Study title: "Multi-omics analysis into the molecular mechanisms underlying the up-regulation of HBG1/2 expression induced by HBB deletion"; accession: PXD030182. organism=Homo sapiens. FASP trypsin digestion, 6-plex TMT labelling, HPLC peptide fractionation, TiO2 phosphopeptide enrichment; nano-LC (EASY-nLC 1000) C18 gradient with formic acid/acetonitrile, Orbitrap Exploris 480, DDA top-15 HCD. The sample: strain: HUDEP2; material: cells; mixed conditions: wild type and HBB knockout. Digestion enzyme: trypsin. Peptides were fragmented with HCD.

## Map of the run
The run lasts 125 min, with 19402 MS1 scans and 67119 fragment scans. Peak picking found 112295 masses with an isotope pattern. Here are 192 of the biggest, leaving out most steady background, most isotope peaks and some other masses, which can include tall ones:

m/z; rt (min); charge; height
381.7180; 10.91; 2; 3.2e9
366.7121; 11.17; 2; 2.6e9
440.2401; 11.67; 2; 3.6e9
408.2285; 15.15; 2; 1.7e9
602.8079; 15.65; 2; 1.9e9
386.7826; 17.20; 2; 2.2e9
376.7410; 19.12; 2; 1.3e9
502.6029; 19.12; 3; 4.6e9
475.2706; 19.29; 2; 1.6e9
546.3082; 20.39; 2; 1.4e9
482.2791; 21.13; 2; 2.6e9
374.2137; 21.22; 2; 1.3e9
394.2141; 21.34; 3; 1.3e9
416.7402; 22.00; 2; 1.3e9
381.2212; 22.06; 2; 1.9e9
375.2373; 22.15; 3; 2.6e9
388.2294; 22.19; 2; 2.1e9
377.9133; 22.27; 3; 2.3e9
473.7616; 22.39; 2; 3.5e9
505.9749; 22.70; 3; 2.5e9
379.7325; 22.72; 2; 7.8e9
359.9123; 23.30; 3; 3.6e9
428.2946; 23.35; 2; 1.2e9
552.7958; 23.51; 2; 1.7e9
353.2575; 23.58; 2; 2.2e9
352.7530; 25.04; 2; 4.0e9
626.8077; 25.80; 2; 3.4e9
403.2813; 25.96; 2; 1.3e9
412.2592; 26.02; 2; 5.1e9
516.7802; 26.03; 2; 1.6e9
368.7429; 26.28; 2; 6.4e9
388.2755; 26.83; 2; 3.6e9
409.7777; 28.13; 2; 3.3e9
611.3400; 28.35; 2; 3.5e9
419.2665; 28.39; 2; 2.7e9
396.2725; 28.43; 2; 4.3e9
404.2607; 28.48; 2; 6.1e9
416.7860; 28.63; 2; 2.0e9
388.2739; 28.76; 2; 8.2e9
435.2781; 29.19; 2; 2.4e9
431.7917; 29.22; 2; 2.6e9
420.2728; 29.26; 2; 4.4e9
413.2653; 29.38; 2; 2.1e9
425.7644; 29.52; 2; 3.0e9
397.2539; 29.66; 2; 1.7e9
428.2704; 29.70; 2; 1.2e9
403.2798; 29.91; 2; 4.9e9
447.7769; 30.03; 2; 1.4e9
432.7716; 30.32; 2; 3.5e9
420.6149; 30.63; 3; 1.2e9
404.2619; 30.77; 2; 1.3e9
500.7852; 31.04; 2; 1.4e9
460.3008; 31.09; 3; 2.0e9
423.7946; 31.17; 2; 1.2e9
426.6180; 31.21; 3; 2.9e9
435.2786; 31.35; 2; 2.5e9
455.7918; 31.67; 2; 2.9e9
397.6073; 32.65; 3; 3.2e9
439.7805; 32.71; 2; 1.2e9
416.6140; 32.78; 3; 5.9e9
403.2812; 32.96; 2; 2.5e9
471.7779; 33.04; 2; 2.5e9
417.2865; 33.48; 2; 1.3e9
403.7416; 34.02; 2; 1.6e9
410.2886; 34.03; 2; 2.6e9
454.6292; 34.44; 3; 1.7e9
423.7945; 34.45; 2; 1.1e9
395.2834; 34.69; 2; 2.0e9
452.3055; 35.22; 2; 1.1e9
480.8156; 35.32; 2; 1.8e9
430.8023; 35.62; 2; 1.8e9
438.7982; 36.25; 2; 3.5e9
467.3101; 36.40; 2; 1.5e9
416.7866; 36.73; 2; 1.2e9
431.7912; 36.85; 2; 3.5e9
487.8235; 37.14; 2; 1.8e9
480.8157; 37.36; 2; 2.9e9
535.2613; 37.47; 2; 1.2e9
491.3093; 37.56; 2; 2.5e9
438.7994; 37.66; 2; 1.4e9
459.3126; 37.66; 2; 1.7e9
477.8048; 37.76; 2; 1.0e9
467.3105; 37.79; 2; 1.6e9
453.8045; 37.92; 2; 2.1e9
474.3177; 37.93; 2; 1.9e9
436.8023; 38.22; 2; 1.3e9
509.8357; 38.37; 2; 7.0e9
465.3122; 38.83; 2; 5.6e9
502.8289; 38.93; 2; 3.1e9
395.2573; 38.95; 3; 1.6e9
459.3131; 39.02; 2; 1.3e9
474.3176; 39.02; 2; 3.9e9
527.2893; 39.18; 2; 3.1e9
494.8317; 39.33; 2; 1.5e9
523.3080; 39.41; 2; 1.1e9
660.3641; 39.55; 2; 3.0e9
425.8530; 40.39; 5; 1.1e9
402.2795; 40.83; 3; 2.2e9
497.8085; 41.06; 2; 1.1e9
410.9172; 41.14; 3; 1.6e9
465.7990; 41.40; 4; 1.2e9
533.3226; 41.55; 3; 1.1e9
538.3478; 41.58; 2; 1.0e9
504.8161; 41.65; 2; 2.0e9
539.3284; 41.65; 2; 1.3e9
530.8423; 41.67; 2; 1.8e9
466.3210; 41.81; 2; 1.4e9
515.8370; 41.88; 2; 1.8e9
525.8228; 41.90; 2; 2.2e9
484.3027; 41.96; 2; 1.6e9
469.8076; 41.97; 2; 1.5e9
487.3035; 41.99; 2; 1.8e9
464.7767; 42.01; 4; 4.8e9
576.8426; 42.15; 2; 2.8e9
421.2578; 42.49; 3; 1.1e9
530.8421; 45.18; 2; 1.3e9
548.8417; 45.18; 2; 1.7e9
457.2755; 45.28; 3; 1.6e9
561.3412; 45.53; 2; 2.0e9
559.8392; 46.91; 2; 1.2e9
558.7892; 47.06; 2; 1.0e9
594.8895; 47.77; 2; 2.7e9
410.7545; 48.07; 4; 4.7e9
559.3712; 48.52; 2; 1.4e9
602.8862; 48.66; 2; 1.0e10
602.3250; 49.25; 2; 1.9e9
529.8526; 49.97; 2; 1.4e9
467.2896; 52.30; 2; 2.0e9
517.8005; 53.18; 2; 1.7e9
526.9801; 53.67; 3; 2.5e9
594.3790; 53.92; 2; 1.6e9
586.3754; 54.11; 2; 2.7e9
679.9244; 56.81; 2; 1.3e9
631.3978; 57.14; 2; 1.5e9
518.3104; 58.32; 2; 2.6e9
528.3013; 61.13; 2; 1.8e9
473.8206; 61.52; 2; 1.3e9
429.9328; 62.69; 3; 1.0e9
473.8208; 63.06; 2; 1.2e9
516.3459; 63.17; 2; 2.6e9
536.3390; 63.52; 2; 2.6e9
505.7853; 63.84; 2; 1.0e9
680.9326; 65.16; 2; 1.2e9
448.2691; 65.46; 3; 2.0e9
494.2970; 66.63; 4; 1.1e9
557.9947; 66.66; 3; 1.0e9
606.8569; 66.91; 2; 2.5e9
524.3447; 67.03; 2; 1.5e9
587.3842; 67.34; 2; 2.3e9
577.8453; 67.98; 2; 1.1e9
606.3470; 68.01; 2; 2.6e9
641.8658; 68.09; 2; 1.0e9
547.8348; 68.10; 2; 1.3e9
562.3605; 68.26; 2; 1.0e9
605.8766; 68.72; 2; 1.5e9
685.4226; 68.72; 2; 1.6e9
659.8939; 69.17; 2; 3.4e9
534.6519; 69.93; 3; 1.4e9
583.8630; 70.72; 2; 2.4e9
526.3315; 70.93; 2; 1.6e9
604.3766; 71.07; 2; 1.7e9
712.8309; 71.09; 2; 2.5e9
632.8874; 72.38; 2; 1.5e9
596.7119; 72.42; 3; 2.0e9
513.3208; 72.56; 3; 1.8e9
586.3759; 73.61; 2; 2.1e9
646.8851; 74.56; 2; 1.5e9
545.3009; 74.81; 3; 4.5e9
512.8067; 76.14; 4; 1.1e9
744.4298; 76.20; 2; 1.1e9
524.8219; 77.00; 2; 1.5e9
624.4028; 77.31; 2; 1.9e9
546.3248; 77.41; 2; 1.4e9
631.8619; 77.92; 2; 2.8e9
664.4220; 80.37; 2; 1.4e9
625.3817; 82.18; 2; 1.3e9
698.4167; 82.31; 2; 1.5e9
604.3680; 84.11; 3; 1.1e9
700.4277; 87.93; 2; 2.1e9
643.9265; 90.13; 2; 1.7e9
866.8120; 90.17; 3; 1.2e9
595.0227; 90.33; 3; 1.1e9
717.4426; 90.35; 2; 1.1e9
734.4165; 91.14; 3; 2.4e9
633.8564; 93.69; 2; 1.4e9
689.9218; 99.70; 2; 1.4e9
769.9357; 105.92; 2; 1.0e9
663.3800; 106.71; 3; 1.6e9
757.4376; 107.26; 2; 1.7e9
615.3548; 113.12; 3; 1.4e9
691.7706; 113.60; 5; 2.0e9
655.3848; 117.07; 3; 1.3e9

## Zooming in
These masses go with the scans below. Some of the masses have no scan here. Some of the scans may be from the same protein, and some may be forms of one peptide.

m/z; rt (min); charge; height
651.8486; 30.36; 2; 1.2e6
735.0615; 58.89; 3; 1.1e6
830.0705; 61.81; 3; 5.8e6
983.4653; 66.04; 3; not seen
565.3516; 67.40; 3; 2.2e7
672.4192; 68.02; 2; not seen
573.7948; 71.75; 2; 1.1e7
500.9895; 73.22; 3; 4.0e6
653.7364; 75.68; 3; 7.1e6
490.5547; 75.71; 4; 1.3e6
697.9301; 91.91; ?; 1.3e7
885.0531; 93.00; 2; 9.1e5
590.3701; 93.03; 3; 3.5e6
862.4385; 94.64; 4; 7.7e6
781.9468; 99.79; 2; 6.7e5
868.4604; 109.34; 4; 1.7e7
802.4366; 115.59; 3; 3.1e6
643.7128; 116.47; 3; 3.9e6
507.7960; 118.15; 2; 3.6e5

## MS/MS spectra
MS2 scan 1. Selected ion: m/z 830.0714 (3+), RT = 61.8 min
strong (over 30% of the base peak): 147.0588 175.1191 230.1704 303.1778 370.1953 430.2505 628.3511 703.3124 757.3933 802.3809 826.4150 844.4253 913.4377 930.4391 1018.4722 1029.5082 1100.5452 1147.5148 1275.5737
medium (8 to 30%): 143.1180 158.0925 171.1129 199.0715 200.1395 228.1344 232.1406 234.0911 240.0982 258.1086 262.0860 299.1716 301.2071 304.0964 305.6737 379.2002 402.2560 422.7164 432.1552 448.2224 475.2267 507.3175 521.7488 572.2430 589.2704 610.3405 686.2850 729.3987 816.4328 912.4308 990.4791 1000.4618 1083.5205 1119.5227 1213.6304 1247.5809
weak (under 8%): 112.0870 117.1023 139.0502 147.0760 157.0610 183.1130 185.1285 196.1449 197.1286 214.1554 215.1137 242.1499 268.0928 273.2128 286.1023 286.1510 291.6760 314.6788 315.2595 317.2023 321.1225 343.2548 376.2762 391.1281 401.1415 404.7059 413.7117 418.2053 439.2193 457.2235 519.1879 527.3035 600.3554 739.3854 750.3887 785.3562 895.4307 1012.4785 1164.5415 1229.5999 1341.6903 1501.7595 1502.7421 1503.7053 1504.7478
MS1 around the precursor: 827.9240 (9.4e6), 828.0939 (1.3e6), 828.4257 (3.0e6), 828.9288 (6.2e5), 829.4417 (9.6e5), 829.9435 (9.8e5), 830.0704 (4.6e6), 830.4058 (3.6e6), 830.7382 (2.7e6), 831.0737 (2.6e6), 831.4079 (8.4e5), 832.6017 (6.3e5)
Assigned peaks: 175.1191 (y1 +R) | 232.1406 (y2 +G) | 303.1778 (y3 +A) | 418.2053 (y4 +D) | 475.2267 (y5 +G) | 589.2704 (y6 +N) | 703.3124 (y7 +N) | 802.3809 (y8 +V) | 930.4391 (y9 +Q) | 1029.5082 (y10 +V) | 1100.5452 (y11 +A) | 1213.6304 (y12 +I) | 1341.6903 (y13 +Q) | 301.2071 (b1 +[+229.1629]-A) | 430.2505 (b2 +E) | 527.3035 (b3 +P) | 628.3511 (b4 +T) | 757.3933 (b5 +E) | 844.4253 (b6 +S) | 1018.4722 (b7 +C[+71.0371]) | 1147.5148 (b8 +E) | 1275.5737 (b9 +Q) | 158.0925 (y1-NH3) | 215.1137 (y2-NH3) | 286.1510 (y3-NH3) | 572.2430 (y6-NH3) | 686.2850 (y7-NH3) | 785.3562 (y8-NH3) | 912.4308 (y9-H2O) | 1012.4785 (y10-NH3) | 1083.5205 (y11-NH3) | 610.3405 (b4-H2O) | 739.3854 (b5-H2O) | 826.4150 (b6-H2O) | 1000.4618 (b7-H2O) | 273.2128 (a1) | 402.2560 (a2) | 600.3554 (a4) | 729.3987 (a5) | 816.4328 (a6) | 990.4791 (a7) | 1119.5227 (a8) | 1247.5809 (a9) | 143.1180 (internal-AV-CO) | 171.1129 (internal-AV) | 185.1285 (internal-IA) | 200.1395 (internal-VQ-CO) | 214.1554 (internal-QI-CO) | 228.1344 (internal-VQ) | 234.0911 (internal-SC[+71.0371]-CO) | 240.0982 (internal-EQ-H2O) | 242.1499 (internal-QI) | 258.1086 (internal-EQ) | 262.0860 (internal-SC[+71.0371]) | 299.1716 (internal-AVQ) | 304.0964 (internal-C[+71.0371]E) | 391.1281 (internal-ESC[+71.0371]) | 401.1415 (internal-NNGD) | 432.1552 (internal-C[+71.0371]EQ) | 519.1879 (internal-SC[+71.0371]EQ) | 112.0870 (imm. R-NH3) | 230.1704 (cleaved tag)
Leading candidate: [+229.1629]-AEPTESC[+71.0371]EQIAVQVNNGDAGR (confidence 0.90)

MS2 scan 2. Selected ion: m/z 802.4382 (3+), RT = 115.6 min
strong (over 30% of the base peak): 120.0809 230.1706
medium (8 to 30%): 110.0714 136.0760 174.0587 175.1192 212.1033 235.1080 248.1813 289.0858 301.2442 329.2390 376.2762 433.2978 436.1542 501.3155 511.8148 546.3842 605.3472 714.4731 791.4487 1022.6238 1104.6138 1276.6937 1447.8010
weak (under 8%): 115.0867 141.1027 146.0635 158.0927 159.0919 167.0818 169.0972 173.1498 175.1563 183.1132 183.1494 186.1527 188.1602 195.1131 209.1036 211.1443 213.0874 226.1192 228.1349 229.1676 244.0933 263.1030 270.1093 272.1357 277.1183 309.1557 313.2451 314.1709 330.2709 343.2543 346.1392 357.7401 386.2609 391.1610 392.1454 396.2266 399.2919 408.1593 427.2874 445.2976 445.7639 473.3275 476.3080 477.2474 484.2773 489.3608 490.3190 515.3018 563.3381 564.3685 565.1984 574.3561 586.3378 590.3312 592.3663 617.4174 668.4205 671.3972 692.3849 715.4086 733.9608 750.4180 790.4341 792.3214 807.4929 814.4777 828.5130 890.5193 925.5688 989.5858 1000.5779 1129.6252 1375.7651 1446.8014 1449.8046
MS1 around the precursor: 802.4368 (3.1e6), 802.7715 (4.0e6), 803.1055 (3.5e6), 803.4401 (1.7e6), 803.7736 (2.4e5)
Assigned peaks: 376.2762 (y1 +K(+229.16)) | 433.2978 (y2 +G) | 546.3842 (y3 +L) | 617.4174 (y4 +A) | 714.4731 (y5 +P) | 357.7401 (y5(2+)) | 828.5130 (y6 +N) | 925.5688 (y7 +P) | 1022.6238 (y8 +P) | 511.8148 (y8(2+)) | 733.9608 (y10(2+) +SK(+229.16)) | 807.4929 (y11(2+) +F) | 174.0587 (b1 +(+42.01)-M) | 289.0858 (b2 +D) | 436.1542 (b3 +F) | 565.1984 (b4 +E) | 792.3214 (b6 +NL) | 146.0635 (a1) | 408.1593 (a3) | 309.1557 (internal-PPN) | 391.1610 (internal-FEN) | 392.1454 (internal-DFE) | 396.2266 (internal-NPAL) | 477.2474 (internal-PPNPA) | 574.3561 (internal-FSK(+229.16)-H2O) | 590.3312 (internal-PPNPAL) | 592.3663 (internal-FSK(+229.16)) | 120.0809 (imm. F) | 230.1706 (cleaved tag)
Leading candidate: (+42.01)-MDFENLFSK(+229.16)PPNPALGK(+229.16) (confidence 0.99)

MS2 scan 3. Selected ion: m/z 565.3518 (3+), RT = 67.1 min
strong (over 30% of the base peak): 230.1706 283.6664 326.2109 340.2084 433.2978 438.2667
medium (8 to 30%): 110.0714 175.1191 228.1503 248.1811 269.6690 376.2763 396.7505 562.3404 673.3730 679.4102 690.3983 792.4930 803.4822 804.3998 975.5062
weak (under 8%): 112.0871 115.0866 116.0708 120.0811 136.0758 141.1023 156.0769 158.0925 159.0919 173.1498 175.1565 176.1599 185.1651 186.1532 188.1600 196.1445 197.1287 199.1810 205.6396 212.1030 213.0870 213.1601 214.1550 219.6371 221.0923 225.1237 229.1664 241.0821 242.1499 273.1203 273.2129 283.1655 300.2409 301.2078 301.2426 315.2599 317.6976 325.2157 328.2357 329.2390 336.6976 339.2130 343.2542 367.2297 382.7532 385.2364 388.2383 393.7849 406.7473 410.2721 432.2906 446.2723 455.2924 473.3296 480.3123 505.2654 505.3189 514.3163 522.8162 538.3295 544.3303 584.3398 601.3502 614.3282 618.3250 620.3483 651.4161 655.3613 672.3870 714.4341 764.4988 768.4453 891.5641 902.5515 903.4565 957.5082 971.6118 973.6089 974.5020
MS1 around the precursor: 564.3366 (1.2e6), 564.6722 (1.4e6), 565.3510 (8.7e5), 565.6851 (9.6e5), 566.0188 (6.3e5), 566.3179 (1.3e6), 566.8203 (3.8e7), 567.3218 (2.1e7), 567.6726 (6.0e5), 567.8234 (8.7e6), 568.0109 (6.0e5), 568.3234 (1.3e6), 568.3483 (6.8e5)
Assigned peaks: 376.2763 (y1 +K(+229.16)) | 433.2978 (y2 +G) | 562.3404 (y3 +E) | 690.3983 (y4 +Q) | 803.4822 (y5 +L) | 902.5515 (y6 +V) | 301.2078 (b1 +(+229.16)-A) | 438.2667 (b2 +H) | 219.6371 (b2(2+)) | 283.6664 (b3(2+) +Q) | 679.4102 (b4 +I) | 340.2084 (b4(2+)) | 792.4930 (b5 +L) | 396.7505 (b5(2+)) | 891.5641 (b6 +V) | 544.3303 (y3-H2O) | 672.3870 (y4-H2O) | 673.3730 (y4-NH3) | 336.6976 (y4-H2O(2+)) | 388.2383 (b5-NH3(2+)) | 273.2129 (a1) | 410.2721 (a2) | 538.3295 (a3) | 651.4161 (a4) | 764.4988 (a5) | 185.1651 (internal-LV-CO) | 213.1601 (internal-LV) | 214.1550 (internal-QI-CO) | 242.1499 (internal-QI) | 110.0714 (imm. H) | 230.1706 (cleaved tag)
Leading candidate: (+229.16)-AHQILVLQEGK(+229.16) (confidence 0.99)

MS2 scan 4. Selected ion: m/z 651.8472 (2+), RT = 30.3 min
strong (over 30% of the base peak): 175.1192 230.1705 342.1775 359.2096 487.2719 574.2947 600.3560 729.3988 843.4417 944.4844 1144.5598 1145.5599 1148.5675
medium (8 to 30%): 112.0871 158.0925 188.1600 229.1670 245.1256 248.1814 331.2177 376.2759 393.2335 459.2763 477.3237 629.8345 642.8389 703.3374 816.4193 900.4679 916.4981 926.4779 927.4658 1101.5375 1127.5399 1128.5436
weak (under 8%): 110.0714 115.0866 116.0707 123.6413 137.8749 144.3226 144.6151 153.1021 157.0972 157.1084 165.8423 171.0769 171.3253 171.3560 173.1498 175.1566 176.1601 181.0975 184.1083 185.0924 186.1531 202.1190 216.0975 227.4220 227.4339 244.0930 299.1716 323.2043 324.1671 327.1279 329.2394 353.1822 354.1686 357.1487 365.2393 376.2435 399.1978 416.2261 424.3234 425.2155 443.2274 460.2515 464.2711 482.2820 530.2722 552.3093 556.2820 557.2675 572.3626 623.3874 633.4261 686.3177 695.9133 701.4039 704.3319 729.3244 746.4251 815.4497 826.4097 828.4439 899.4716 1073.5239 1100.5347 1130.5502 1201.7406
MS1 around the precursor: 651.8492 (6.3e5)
Assigned peaks: 175.1192 (y1 +R) | 460.2515 (y4 +TPS) | 574.2947 (y5 +N) | 703.3374 (y6 +E) | 816.4193 (y7 +L) | 359.2096 (b1 +(+229.16)-E) | 487.2719 (b2 +Q) | 600.3560 (b3 +L) | 729.3988 (b4 +E) | 843.4417 (b5 +N) | 944.4844 (b6 +T) | 157.1084 (y1-H2O) | 158.0925 (y1-NH3) | 245.1256 (y2-NH3) | 342.1775 (y3-NH3) | 443.2274 (y4-NH3) | 556.2820 (y5-H2O) | 557.2675 (y5-NH3) | 686.3177 (y6-NH3) | 826.4097 (b5-NH3) | 926.4779 (b6-H2O) | 927.4658 (b6-NH3) | 331.2177 (a1) | 459.2763 (a2) | 572.3626 (a3) | 701.4039 (a4) | 815.4497 (a5) | 916.4981 (a6) | 642.8389 (precursor-H2O(2+)) | 157.0972 (internal-PS-CO) | 185.0924 (internal-PS) | 216.0975 (internal-NT) | 244.0930 (internal-EN) | 112.0871 (imm. R-NH3) | 230.1705 (cleaved tag)
Leading candidate: (+229.16)-EQLENTPSR (confidence 0.99)

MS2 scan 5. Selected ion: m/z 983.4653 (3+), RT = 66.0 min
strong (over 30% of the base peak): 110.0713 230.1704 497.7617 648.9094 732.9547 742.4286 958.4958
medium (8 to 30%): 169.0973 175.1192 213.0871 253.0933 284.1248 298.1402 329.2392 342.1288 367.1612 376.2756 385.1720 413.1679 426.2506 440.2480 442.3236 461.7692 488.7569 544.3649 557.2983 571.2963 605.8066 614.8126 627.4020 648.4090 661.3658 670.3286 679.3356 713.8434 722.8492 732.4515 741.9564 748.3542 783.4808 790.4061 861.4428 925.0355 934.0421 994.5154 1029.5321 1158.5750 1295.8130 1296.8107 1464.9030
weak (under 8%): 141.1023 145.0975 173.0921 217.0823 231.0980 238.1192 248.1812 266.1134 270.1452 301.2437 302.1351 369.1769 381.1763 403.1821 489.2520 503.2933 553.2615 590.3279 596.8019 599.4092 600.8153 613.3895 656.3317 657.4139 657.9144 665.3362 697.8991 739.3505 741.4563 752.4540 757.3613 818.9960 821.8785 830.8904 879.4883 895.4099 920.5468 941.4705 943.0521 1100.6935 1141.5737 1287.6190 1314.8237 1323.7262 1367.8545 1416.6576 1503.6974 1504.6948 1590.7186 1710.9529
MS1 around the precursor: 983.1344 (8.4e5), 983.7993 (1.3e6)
Assigned peaks: 175.1192 (y1 +R) | 503.2933 (y5) | 590.3279 (y6 +S) | 661.3658 (y7 +A) | 790.4061 (y8 +E) | 861.4428 (y9 +A) | 958.4958 (y10 +P) | 1029.5321 (y11 +A) | 1158.5750 (y12 +E) | 1287.6190 (y13 +E) | 1416.6576 (y14 +E) | 1503.6974 (y15 +S) | 1590.7186 (y16 +S) | 329.2392 (b1 +(+229.16)-V) | 442.3236 (b2 +I) | 627.4020 (b4 +GQ) | 742.4286 (b5 +D) | 879.4883 (b6 +H) | 440.2480 (b6(2+)) | 994.5154 (b7 +D) | 497.7617 (b7(2+)) | 571.2963 (b8(2+) +F) | 614.8126 (b9(2+) +S) | 679.3356 (b10(2+) +E) | 722.8492 (b11(2+) +S) | 830.8904 (b13(2+) +SE) | 895.4099 (b14(2+) +E) | 941.4705 (y10-NH3) | 488.7569 (b7-H2O(2+)) | 489.2520 (b7-NH3(2+)) | 605.8066 (b9-H2O(2+)) | 670.3286 (b10-H2O(2+)) | 713.8434 (b11-H2O(2+)) | 757.3613 (b12-H2O(2+)) | 821.8785 (b13-H2O(2+)) | 301.2437 (a1) | 599.4092 (a4) | 141.1023 (internal-AP-CO) | 169.0973 (internal-AP) | 217.0823 (internal-SE) | 253.0933 (internal-DH) | 298.1402 (internal-EAP) | 369.1769 (internal-EAPA) | 110.0713 (imm. H) | 230.1704 (cleaved tag) | 1504.6948 (y15 isotope)
Leading candidate: (+229.16)-VIGQDHDFSESSEEEAPAEASSGALR at M+1 (confidence 0.99)

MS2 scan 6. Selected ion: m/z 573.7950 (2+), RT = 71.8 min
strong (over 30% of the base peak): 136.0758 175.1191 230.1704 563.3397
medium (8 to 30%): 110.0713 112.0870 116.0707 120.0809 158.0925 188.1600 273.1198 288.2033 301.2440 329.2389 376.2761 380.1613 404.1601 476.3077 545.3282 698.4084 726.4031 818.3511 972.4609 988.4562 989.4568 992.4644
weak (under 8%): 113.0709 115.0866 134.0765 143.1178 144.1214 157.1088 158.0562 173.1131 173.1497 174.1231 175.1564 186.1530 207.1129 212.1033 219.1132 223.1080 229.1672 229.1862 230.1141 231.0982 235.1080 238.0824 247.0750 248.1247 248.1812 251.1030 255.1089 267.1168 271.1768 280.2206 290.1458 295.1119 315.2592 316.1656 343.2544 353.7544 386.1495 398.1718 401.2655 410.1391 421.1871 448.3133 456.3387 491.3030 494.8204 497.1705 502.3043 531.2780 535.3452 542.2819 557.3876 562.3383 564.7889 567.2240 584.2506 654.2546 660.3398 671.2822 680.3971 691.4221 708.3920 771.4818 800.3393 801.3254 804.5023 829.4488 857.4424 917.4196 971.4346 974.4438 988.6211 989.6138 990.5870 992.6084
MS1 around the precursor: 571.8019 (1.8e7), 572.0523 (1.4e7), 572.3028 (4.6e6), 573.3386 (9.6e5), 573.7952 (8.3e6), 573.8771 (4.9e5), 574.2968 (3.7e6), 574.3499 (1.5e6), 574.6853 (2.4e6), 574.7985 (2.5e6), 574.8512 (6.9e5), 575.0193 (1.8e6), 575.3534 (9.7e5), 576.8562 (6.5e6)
Assigned peaks: 175.1191 (y1 +R) | 290.1458 (y2 +D) | 421.1871 (y3 +M) | 584.2506 (y4 +Y) | 671.2822 (y5 +S) | 818.3511 (y6 +F) | 329.2389 (b1 +(+229.16)-V) | 476.3077 (b2 +F) | 563.3397 (b3 +S) | 726.4031 (b4 +Y) | 857.4424 (b5 +M) | 157.1088 (y1-H2O) | 158.0925 (y1-NH3) | 273.1198 (y2-NH3) | 404.1601 (y3-NH3) | 567.2240 (y4-NH3) | 654.2546 (y5-NH3) | 800.3393 (y6-H2O) | 801.3254 (y6-NH3) | 545.3282 (b3-H2O) | 708.3920 (b4-H2O) | 301.2440 (a1) | 448.3133 (a2) | 535.3452 (a3) | 698.4084 (a4) | 829.4488 (a5) | 564.7889 (precursor-H2O(2+)) | 207.1129 (internal-FS-CO) | 223.1080 (internal-SY-CO) | 235.1080 (internal-FS) | 247.0750 (internal-MD) | 251.1030 (internal-SY) | 267.1168 (internal-YM-CO) | 295.1119 (internal-YM) | 380.1613 (internal-FSY-H2O) | 398.1718 (internal-FSY) | 410.1391 (internal-YMD) | 497.1705 (internal-SYMD) | 112.0870 (imm. R-NH3) | 120.0809 (imm. F) | 136.0758 (imm. Y) | 230.1704 (cleaved tag)
Leading candidate: (+229.16)-VFSYMDR (confidence 0.99)

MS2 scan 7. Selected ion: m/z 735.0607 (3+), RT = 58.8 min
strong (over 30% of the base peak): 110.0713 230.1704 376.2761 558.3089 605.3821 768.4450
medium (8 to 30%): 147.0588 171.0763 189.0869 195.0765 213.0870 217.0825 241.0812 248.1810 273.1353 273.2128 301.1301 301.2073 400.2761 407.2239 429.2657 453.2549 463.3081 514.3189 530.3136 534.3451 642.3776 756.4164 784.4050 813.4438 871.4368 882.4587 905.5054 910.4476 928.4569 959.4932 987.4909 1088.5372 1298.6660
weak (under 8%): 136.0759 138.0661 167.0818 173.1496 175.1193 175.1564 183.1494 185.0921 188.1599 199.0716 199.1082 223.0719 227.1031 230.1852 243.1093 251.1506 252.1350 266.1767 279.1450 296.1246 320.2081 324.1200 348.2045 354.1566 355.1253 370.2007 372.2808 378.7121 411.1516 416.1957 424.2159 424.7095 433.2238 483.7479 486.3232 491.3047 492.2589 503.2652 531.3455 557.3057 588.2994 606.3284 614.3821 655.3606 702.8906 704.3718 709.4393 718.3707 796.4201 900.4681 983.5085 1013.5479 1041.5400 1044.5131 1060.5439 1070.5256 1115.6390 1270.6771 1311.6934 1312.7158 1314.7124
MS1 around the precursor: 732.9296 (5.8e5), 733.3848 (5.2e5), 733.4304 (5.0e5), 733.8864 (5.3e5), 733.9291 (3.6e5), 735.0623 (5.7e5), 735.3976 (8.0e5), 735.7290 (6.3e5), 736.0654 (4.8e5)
Assigned peaks: 376.2761 (y1 +K[+229.1629]) | 463.3081 (y2 +S) | 534.3451 (y3 +A) | 605.3821 (y4 +A) | 768.4450 (y5 +Y) | 905.5054 (y6 +H) | 453.2549 (y6(2+)) | 1115.6390 (y8 +PL) | 301.2073 (b1 +[+229.1629]-A) | 400.2761 (b2 +V) | 514.3189 (b3 +N) | 642.3776 (b4 +Q) | 756.4164 (b5 +N) | 813.4438 (b6 +G) | 987.4909 (b7 +C[+71.0371]) | 1088.5372 (b8 +T) | 1298.6660 (b10 +PL) | 718.3707 (b11(2+) +H) | 796.4201 (b6-NH3) | 1070.5256 (b8-H2O) | 273.2128 (a1) | 372.2808 (a2) | 486.3232 (a3) | 614.3821 (a4) | 959.4932 (a7) | 1060.5439 (a8) | 1270.6771 (a10) | 199.1082 (internal-TP) | 243.1093 (internal-NQ) | 251.1506 (internal-LH) | 273.1353 (internal-HY-CO) | 301.1301 (internal-HY) | 348.2045 (internal-PLH) | 110.0713 (imm. H) | 136.0759 (imm. Y) | 230.1704 (cleaved tag)
Leading candidate: [+229.1629]-AVNQNGC[+71.0371]TPLHYAASK[+229.1629] (confidence 0.90)

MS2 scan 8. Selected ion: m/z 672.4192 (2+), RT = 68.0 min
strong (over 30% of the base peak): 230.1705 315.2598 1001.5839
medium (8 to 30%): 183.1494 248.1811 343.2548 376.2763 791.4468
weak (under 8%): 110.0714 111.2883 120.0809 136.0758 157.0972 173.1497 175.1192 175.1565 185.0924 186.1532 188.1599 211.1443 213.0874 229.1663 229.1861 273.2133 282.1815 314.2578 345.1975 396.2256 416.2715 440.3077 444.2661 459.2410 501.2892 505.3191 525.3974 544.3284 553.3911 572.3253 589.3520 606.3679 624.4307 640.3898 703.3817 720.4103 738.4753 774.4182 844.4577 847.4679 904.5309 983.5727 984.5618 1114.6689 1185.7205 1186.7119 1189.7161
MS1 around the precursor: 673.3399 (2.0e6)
Assigned peaks: 376.2763 (y1 +K(+229.16)) | 505.3191 (y2 +E) | 606.3679 (y3 +T) | 720.4103 (y4 +N) | 791.4468 (y5 +A) | 396.2256 (y5(2+)) | 904.5309 (y6 +I) | 1001.5839 (y7 +P) | 343.2548 (b1 +(+229.16)-I) | 440.3077 (b2 +P) | 553.3911 (b3 +I) | 624.4307 (b4 +A) | 738.4753 (b5 +N) | 703.3817 (y4-NH3) | 774.4182 (y5-NH3) | 983.5727 (y7-H2O) | 984.5618 (y7-NH3) | 315.2598 (a1) | 525.3974 (a3) | 183.1494 (internal-PI-CO) | 211.1443 (internal-PI) | 282.1815 (internal-PIA) | 230.1705 (cleaved tag)
Leading candidate: (+229.16)-IPIANTEK(+229.16) (confidence 0.99)

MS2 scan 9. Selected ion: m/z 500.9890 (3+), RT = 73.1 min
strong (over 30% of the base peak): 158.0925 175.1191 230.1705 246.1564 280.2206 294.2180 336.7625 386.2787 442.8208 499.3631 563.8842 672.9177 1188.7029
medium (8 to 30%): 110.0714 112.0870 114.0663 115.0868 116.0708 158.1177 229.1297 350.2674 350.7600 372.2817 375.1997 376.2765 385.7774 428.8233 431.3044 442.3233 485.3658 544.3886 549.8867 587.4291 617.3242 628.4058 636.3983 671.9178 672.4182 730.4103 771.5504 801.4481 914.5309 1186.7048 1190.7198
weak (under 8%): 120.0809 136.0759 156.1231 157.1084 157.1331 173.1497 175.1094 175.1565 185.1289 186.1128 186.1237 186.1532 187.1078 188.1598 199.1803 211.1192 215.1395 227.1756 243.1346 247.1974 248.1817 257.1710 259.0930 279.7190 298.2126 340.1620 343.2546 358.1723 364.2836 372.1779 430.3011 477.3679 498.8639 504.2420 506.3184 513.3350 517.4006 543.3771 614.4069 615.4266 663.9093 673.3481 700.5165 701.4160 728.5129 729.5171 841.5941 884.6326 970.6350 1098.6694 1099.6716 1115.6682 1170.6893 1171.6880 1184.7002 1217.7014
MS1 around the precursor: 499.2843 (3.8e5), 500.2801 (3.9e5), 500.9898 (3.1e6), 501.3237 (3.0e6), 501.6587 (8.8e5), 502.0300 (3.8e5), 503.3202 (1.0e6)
Assigned peaks: 175.1191 (y1 +R) | 246.1564 (y2 +A) | 375.1997 (y3 +E) | 504.2420 (y4 +E) | 617.3242 (y5 +L) | 730.4103 (y6 +L) | 801.4481 (y7 +A) | 914.5309 (y8 +I) | 587.4291 (b1 +(+229.16)-K(+229.16)) | 294.2180 (b1(2+)) | 700.5165 (b2 +I) | 350.7600 (b2(2+)) | 771.5504 (b3 +A) | 386.2787 (b3(2+)) | 884.6326 (b4 +L) | 442.8208 (b4(2+)) | 499.3631 (b5(2+) +L) | 563.8842 (b6(2+) +E) | 628.4058 (b7(2+) +E) | 157.1084 (y1-H2O) | 158.0925 (y1-NH3) | 229.1297 (y2-NH3) | 358.1723 (y3-NH3) | 157.1331 (internal-IA-CO) | 185.1289 (internal-IA) | 199.1803 (internal-LL-CO) | 215.1395 (internal-LE-CO) | 227.1756 (internal-LL) | 243.1346 (internal-LE) | 259.0930 (internal-EE) | 298.2126 (internal-IAL) | 372.1779 (internal-LEE) | 112.0870 (imm. R-NH3) | 230.1705 (cleaved tag)
Leading candidate: (+229.16)-K(+229.16)IALLEEAR (confidence 0.90); alternatively (+229.16)-K(+229.16)LALLEEAR (confidence 0.05)

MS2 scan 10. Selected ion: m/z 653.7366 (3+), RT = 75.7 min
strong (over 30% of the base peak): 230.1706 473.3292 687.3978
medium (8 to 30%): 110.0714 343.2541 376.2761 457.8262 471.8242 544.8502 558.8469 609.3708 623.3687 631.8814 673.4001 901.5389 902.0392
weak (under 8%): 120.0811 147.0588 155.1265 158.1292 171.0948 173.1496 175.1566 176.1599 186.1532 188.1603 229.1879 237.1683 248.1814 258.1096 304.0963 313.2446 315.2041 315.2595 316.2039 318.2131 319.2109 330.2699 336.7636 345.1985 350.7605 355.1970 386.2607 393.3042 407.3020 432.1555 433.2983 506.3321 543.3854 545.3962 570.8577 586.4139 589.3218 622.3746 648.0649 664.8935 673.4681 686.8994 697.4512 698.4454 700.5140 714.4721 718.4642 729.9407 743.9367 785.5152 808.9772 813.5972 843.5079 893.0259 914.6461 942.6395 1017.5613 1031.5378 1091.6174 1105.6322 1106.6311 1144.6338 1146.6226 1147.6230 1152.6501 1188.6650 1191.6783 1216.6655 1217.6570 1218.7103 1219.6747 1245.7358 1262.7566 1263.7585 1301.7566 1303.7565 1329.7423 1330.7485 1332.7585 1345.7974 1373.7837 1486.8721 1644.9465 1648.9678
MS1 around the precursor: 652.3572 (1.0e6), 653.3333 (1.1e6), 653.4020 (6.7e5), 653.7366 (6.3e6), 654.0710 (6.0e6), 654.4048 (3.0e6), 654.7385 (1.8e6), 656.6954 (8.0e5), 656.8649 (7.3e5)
Assigned peaks: 376.2761 (y1 +K[+229.1629]) | 473.3292 (y2 +P) | 237.1683 (y2(2+)) | 586.4139 (y3 +I) | 714.4721 (y4 +Q) | 843.5079 (y5 +E) | 1017.5613 (y6 +C[+71.0371]) | 808.9772 (y9(2+) +K[+229.1629]LE) | 343.2541 (b1 +[+229.1629]-I) | 700.5140 (b2 +K[+229.1629]) | 350.7605 (b2(2+)) | 813.5972 (b3 +L) | 407.3020 (b3(2+)) | 942.6395 (b4 +E) | 471.8242 (b4(2+)) | 558.8469 (b5(2+) +C[+71.0371]) | 1245.7358 (b6 +E) | 623.3687 (b6(2+)) | 1373.7837 (b7 +Q) | 687.3978 (b7(2+)) | 1486.8721 (b8 +I) | 743.9367 (b8(2+)) | 697.4512 (y4-NH3) | 315.2595 (a1) | 914.6461 (a4) | 1345.7974 (a7) | 648.0649 (precursor-NH3(3+)) | 258.1096 (internal-EQ) | 304.0963 (internal-EC[+71.0371]) | 432.1555 (internal-C[+71.0371]EQ) | 230.1706 (cleaved tag)
Leading candidate: [+229.1629]-IK[+229.1629]LEC[+71.0371]EQIPK[+229.1629] (confidence 0.90)

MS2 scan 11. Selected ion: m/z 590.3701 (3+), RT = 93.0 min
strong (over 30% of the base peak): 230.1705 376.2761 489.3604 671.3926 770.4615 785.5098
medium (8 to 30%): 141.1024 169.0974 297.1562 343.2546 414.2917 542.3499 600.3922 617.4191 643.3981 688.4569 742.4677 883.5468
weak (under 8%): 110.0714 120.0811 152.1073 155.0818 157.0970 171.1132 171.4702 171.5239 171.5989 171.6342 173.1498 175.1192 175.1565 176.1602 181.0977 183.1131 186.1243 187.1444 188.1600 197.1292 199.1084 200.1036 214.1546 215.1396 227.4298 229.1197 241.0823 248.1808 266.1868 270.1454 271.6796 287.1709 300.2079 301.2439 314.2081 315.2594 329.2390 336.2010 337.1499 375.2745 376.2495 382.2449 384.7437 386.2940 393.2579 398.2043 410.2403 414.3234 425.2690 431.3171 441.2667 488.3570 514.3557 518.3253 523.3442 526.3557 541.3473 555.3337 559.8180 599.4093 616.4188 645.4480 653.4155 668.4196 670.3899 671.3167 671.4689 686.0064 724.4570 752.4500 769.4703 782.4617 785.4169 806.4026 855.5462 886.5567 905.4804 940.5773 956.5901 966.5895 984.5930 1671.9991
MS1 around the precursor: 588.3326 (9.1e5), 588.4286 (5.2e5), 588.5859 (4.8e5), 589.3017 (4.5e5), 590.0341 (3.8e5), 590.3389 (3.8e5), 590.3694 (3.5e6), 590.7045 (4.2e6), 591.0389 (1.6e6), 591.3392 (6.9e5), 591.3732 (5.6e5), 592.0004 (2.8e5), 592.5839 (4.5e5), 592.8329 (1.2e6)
Assigned peaks: 376.2761 (y1 +K(+229.16)) | 489.3604 (y2 +I) | 617.4191 (y3 +Q) | 688.4569 (y4 +A) | 785.5098 (y5 +P) | 393.2579 (y5(2+)) | 886.5567 (y6 +T) | 343.2546 (b1 +(+229.16)-L) | 414.2917 (b2 +A) | 542.3499 (b3 +Q) | 671.3926 (b4 +E) | 770.4615 (b5 +V) | 883.5468 (b6 +L) | 984.5930 (b7 +T) | 599.4093 (y3-H2O) | 600.3922 (y3-NH3) | 384.7437 (y5-NH3(2+)) | 541.3473 (y8-NH3(2+)) | 752.4500 (b5-H2O) | 966.5895 (b7-H2O) | 315.2594 (a1) | 386.2940 (a2) | 514.3557 (a3) | 643.3981 (a4) | 742.4677 (a5) | 855.5462 (a6) | 141.1024 (internal-PA-CO) | 169.0974 (internal-PA) | 171.1132 (internal-TP-CO) | 181.0977 (internal-TP-H2O) | 187.1444 (internal-LT-CO) | 197.1292 (internal-LT-H2O) | 199.1084 (internal-TP) | 200.1036 (internal-AQ) | 215.1396 (internal-LT) | 229.1197 (internal-EV) | 270.1454 (internal-TPA) | 297.1562 (internal-PAQ) | 314.2081 (internal-VLT) | 398.2043 (internal-TPAQ) | 410.2403 (internal-PAQI) | 230.1705 (cleaved tag)
Leading candidate: (+229.16)-LAQEVLTPAQIK(+229.16) (confidence 0.99)
Another precursor seems to contribute: (+229.16)-VPELNVQNGVLK(+229.16)/3 at m/z 590.03, with 555.3337 (b3) | 645.4480 (y4) | 668.4196 (b4) | 782.4617 (b5)

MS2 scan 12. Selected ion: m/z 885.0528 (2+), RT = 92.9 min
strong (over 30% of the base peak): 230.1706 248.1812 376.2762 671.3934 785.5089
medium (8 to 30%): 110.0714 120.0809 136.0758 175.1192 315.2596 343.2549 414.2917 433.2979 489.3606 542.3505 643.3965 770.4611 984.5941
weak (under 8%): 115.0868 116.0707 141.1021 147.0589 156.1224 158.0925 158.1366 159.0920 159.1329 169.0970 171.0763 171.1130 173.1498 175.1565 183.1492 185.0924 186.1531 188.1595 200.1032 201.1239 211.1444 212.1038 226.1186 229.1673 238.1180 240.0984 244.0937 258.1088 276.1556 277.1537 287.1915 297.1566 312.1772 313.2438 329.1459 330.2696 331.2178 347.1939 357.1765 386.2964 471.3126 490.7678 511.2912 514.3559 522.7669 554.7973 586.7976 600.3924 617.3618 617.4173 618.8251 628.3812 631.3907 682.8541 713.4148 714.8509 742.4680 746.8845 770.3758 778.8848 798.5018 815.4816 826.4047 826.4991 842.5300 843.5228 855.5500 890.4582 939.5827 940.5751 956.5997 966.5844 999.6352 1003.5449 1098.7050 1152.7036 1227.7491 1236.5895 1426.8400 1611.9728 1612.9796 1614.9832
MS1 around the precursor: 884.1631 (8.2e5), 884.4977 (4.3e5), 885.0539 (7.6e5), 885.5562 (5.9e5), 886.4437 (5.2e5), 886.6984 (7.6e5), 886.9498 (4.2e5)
Same neutral mass as scan 11, at another charge and at about the same time. Recurring here: scan 11's b3, b4, b5, b7, y1, y2, y3 and y5.
Assigned peaks: 376.2762 (y1 +K(+229.16)) | 489.3606 (y2 +I) | 617.4173 (y3 +Q) | 785.5089 (y5 +PA) | 999.6352 (y7 +LT) | 1098.7050 (y8 +V) | 1227.7491 (y9 +E) | 1426.8400 (y11 +AQ) | 343.2549 (b1 +(+229.16)-L) | 414.2917 (b2 +A) | 542.3505 (b3 +Q) | 671.3934 (b4 +E) | 770.4611 (b5 +V) | 984.5941 (b7 +LT) | 600.3924 (y3-NH3) | 966.5844 (b7-H2O) | 315.2596 (a1) | 386.2964 (a2) | 514.3559 (a3) | 643.3965 (a4) | 742.4680 (a5) | 956.5997 (a7) | 297.1566 (internal-PAQ) | 329.1459 (internal-AQE) | 357.1765 (internal-QEV) | 230.1706 (cleaved tag)
Leading candidate: (+229.16)-LAQEVLTPAQIK(+229.16) (confidence 0.99)

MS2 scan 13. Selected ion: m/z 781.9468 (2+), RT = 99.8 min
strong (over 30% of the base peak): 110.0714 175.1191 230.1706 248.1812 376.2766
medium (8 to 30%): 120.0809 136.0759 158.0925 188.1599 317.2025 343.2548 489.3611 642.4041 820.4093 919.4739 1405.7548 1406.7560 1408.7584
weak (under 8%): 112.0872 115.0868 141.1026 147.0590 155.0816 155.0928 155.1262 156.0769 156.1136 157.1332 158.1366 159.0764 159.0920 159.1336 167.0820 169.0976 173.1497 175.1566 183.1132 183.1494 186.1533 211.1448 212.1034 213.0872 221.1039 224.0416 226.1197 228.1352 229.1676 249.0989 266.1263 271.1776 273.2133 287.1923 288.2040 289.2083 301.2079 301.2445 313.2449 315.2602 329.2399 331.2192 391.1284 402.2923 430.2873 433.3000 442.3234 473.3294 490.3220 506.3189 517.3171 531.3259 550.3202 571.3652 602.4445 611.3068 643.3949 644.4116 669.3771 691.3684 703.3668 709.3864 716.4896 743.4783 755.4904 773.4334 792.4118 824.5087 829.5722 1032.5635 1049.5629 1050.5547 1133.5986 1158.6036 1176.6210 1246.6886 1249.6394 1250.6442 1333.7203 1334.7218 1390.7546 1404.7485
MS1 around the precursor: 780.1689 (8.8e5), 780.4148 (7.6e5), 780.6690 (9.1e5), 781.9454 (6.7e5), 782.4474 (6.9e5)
Assigned peaks: 175.1191 (y1 +R) | 288.2040 (y2 +L) | 531.3259 (y5 +GSV) | 644.4116 (y6 +L) | 743.4783 (y7 +V) | 1133.5986 (y10 +SC[+71.0371]E) | 1246.6886 (y11 +I) | 317.2025 (b1 +[+229.1629]-S) | 430.2873 (b2 +I) | 517.3171 (b3 +S) | 691.3684 (b4 +C[+71.0371]) | 820.4093 (b5 +E) | 919.4739 (b6 +V) | 1032.5635 (b7 +L) | 1176.6210 (b9 +GS) | 158.0925 (y1-NH3) | 271.1776 (y2-NH3) | 1158.6036 (b9-H2O) | 289.2083 (a1) | 402.2923 (a2) | 792.4118 (a5) | 773.4334 (precursor-NH3(2+)) | 391.1284 (internal-SC[+71.0371]E) | 112.0872 (imm. R-NH3) | 230.1706 (cleaved tag)
Leading candidate: [+229.1629]-SISC[+71.0371]EVLGSVLR (confidence 0.90)

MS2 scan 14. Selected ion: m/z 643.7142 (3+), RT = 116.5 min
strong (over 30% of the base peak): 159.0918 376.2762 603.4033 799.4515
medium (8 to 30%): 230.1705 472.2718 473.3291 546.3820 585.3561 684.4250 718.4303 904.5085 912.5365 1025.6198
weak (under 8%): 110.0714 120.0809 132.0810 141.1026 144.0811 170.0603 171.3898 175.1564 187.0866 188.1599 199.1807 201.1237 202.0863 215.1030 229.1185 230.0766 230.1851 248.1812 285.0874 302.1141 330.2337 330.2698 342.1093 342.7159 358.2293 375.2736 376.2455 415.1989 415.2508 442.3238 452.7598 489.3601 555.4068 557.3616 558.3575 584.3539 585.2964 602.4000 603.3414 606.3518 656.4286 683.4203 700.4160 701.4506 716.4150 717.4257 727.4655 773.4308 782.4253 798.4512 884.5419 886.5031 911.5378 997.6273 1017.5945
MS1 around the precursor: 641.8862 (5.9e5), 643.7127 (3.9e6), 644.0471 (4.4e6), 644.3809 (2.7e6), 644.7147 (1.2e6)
Assigned peaks: 376.2762 (y1 +K(+229.16)) | 489.3601 (y2 +L) | 546.3820 (y3 +G) | 603.4033 (y4 +G) | 718.4303 (y5 +D) | 904.5085 (y6 +W) | 452.7598 (y6(2+)) | 1017.5945 (y7 +L) | 358.2293 (b1 +(+229.16)-Q) | 415.2508 (b2 +G) | 472.2718 (b3 +G) | 585.3561 (b4 +L) | 684.4250 (b5 +V) | 799.4515 (b6 +D) | 912.5365 (b7 +L) | 1025.6198 (b8 +L) | 700.4160 (y5-H2O) | 886.5031 (y6-H2O) | 782.4253 (b6-NH3) | 330.2337 (a1) | 557.3616 (a4) | 656.4286 (a5) | 884.5419 (a7) | 997.6273 (a8) | 201.1237 (internal-DL-CO) | 215.1030 (internal-VD) | 229.1185 (internal-DL) | 230.0766 (internal-DGG) | 302.1141 (internal-WD) | 415.1989 (internal-LWD) | 159.0918 (imm. W) | 230.1705 (cleaved tag)
Leading candidate: (+229.16)-QGGLVDLLWDGGLK(+229.16) (confidence 0.99)

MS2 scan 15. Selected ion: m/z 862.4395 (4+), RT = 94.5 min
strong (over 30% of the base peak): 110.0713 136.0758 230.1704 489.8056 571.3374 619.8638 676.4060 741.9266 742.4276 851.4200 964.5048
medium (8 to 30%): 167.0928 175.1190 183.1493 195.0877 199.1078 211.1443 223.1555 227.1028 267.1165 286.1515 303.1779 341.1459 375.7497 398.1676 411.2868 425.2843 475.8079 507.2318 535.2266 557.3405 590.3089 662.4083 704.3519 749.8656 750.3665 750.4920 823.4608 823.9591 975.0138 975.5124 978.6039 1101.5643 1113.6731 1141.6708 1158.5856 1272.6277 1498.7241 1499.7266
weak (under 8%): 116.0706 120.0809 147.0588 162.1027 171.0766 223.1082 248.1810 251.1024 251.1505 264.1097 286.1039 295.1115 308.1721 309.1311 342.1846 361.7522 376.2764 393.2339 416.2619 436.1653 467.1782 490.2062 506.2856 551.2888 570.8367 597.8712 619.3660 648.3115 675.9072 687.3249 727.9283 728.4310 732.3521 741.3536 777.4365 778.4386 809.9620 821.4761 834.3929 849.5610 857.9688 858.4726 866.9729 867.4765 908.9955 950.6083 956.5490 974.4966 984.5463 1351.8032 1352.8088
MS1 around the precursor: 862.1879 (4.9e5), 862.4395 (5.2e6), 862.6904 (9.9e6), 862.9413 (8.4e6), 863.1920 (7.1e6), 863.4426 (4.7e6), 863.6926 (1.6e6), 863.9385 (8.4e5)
Assigned peaks: 175.1190 (y1 +R) | 303.1779 (y2 +Q) | 416.2619 (y3 +I) | 590.3089 (y4 +C[+71.0371]) | 704.3519 (y5 +N) | 851.4200 (y6 +F) | 964.5048 (y7 +I) | 1101.5643 (y8 +H) | 551.2888 (y8(2+)) | 1158.5856 (y9 +G) | 1272.6277 (y10 +N) | 1498.7241 (y12 +PE) | 749.8656 (y12(2+)) | 393.2339 (b1 +[+229.1629]-Y) | 750.4920 (b2 +K[+229.1629]) | 375.7497 (b2(2+)) | 849.5610 (b3 +V) | 425.2843 (b3(2+)) | 978.6039 (b4 +E) | 489.8056 (b4(2+)) | 1141.6708 (b5 +Y) | 571.3374 (b5(2+)) | 619.8638 (b6(2+) +P) | 1351.8032 (b7 +I) | 676.4060 (b7(2+)) | 741.9266 (b8(2+) +M) | 823.4608 (b9(2+) +Y) | 866.9729 (b10(2+) +S) | 975.0138 (b12(2+) +TD) | 286.1515 (y2-NH3) | 687.3249 (y5-NH3) | 834.3929 (y6-NH3) | 741.3536 (y12-NH3(2+)) | 857.9688 (b10-H2O(2+)) | 950.6083 (a4) | 1113.6731 (a5) | 167.0928 (internal-GH-CO) | 183.1493 (internal-PI-CO) | 195.0877 (internal-GH) | 199.1078 (internal-PE-CO) | 211.1443 (internal-PI) | 223.1082 (internal-YS-CO) | 223.1555 (internal-HI-CO) | 227.1028 (internal-PE) | 251.1024 (internal-YS) | 251.1505 (internal-HI) | 267.1165 (internal-MY-CO) | 295.1115 (internal-MY) | 308.1721 (internal-GHI) | 309.1311 (internal-NGH) | 341.1459 (internal-PEN) | 342.1846 (internal-PIM) | 398.1676 (internal-PENG) | 436.1653 (internal-FNC[+71.0371]) | 467.1782 (internal-YSTD) | 535.2266 (internal-PENGH) | 648.3115 (internal-PENGHI) | 110.0713 (imm. H) | 120.0809 (imm. F) | 136.0758 (imm. Y) | 230.1704 (cleaved tag) | 742.4276 (b8(2+) isotope) | 750.3665 (y12(2+) isotope) | 823.9591 (b9(2+) isotope) | 858.4726 (b10-H2O(2+) isotope) | 867.4765 (b10(2+) isotope) | 975.5124 (b12(2+) isotope) | 1352.8088 (b7 isotope) | 1499.7266 (y12 isotope)
Leading candidate: [+229.1629]-YK[+229.1629]VEYPIMYSTDPENGHIFNC[+71.0371]IQR (confidence 0.90)

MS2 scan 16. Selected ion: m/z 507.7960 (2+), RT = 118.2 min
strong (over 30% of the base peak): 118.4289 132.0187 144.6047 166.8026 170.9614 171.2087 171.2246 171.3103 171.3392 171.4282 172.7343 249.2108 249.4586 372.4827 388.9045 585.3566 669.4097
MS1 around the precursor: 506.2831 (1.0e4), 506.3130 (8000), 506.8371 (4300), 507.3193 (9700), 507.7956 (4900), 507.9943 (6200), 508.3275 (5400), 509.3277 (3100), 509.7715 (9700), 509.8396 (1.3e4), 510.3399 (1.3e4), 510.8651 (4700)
Assigned peaks: -
Leading candidate: no reliable match

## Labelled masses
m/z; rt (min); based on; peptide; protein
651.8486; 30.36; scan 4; (+229.16)-EQLENTPSR; CCNT2
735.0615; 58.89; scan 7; [+229.1629]-AVNQNGC[+71.0371]TPLHYAASK[+229.1629]; PSMD10
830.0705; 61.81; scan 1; [+229.1629]-AEPTESC[+71.0371]EQIAVQVNNGDAGR; SP100
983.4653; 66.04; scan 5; (+229.16)-VIGQDHDFSESSEEEAPAEASSGALR at M+1; SP100
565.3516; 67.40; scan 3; (+229.16)-AHQILVLQEGK(+229.16); TAP2
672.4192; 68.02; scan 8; (+229.16)-IPIANTEK(+229.16); CCNT2
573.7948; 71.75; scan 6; (+229.16)-VFSYMDR; TAP2
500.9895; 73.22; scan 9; (+229.16)-K(+229.16)IALLEEAR; EZR (or a close relative)
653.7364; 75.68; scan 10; [+229.1629]-IK[+229.1629]LEC[+71.0371]EQIPK[+229.1629]; ZC3H8
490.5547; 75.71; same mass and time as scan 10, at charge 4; [+229.1629]-IK[+229.1629]LEC[+71.0371]EQIPK[+229.1629]; ZC3H8
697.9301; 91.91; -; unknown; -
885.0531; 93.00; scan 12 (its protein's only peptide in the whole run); (+229.16)-LAQEVLTPAQIK(+229.16); LANCL3 (rests on one peptide)
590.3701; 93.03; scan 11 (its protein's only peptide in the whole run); (+229.16)-LAQEVLTPAQIK(+229.16); LANCL3 (rests on one peptide)
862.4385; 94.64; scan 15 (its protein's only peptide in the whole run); [+229.1629]-YK[+229.1629]VEYPIMYSTDPENGHIFNC[+71.0371]IQR; MGST3 (rests on one peptide)
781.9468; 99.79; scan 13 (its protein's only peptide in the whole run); [+229.1629]-SISC[+71.0371]EVLGSVLR; AKAP11 (rests on one peptide)
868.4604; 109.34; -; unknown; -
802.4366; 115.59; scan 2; (+42.01)-MDFENLFSK(+229.16)PPNPALGK(+229.16); ZC3H8
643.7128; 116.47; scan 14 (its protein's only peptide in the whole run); (+229.16)-QGGLVDLLWDGGLK(+229.16); GPAT4 (rests on one peptide)
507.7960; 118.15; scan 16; unknown; -

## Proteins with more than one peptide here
- Scans 1 and 5: 2 peptides of Nuclear autoantigen Sp-100 (SP100, P23497). These scans cover residues 242-262 and 399-424 of its 879 residues.
- Scans 2 and 10: 2 peptides of Zinc finger CCCH domain-containing protein 8 (ZC3H8, Q8N5P1). These scans cover residues 1-17 and 42-51 of its 291 residues.
- Scans 3 and 6: 2 peptides of Antigen peptide transporter 2 (TAP2, Q03519). These scans cover residues 443-449 and 669-679 of its 686 residues.
- Scans 4 and 8: 2 peptides of Cyclin-T2 (CCNT2, O60583). These scans cover residues 16-24 and 486-493 of its 730 residues.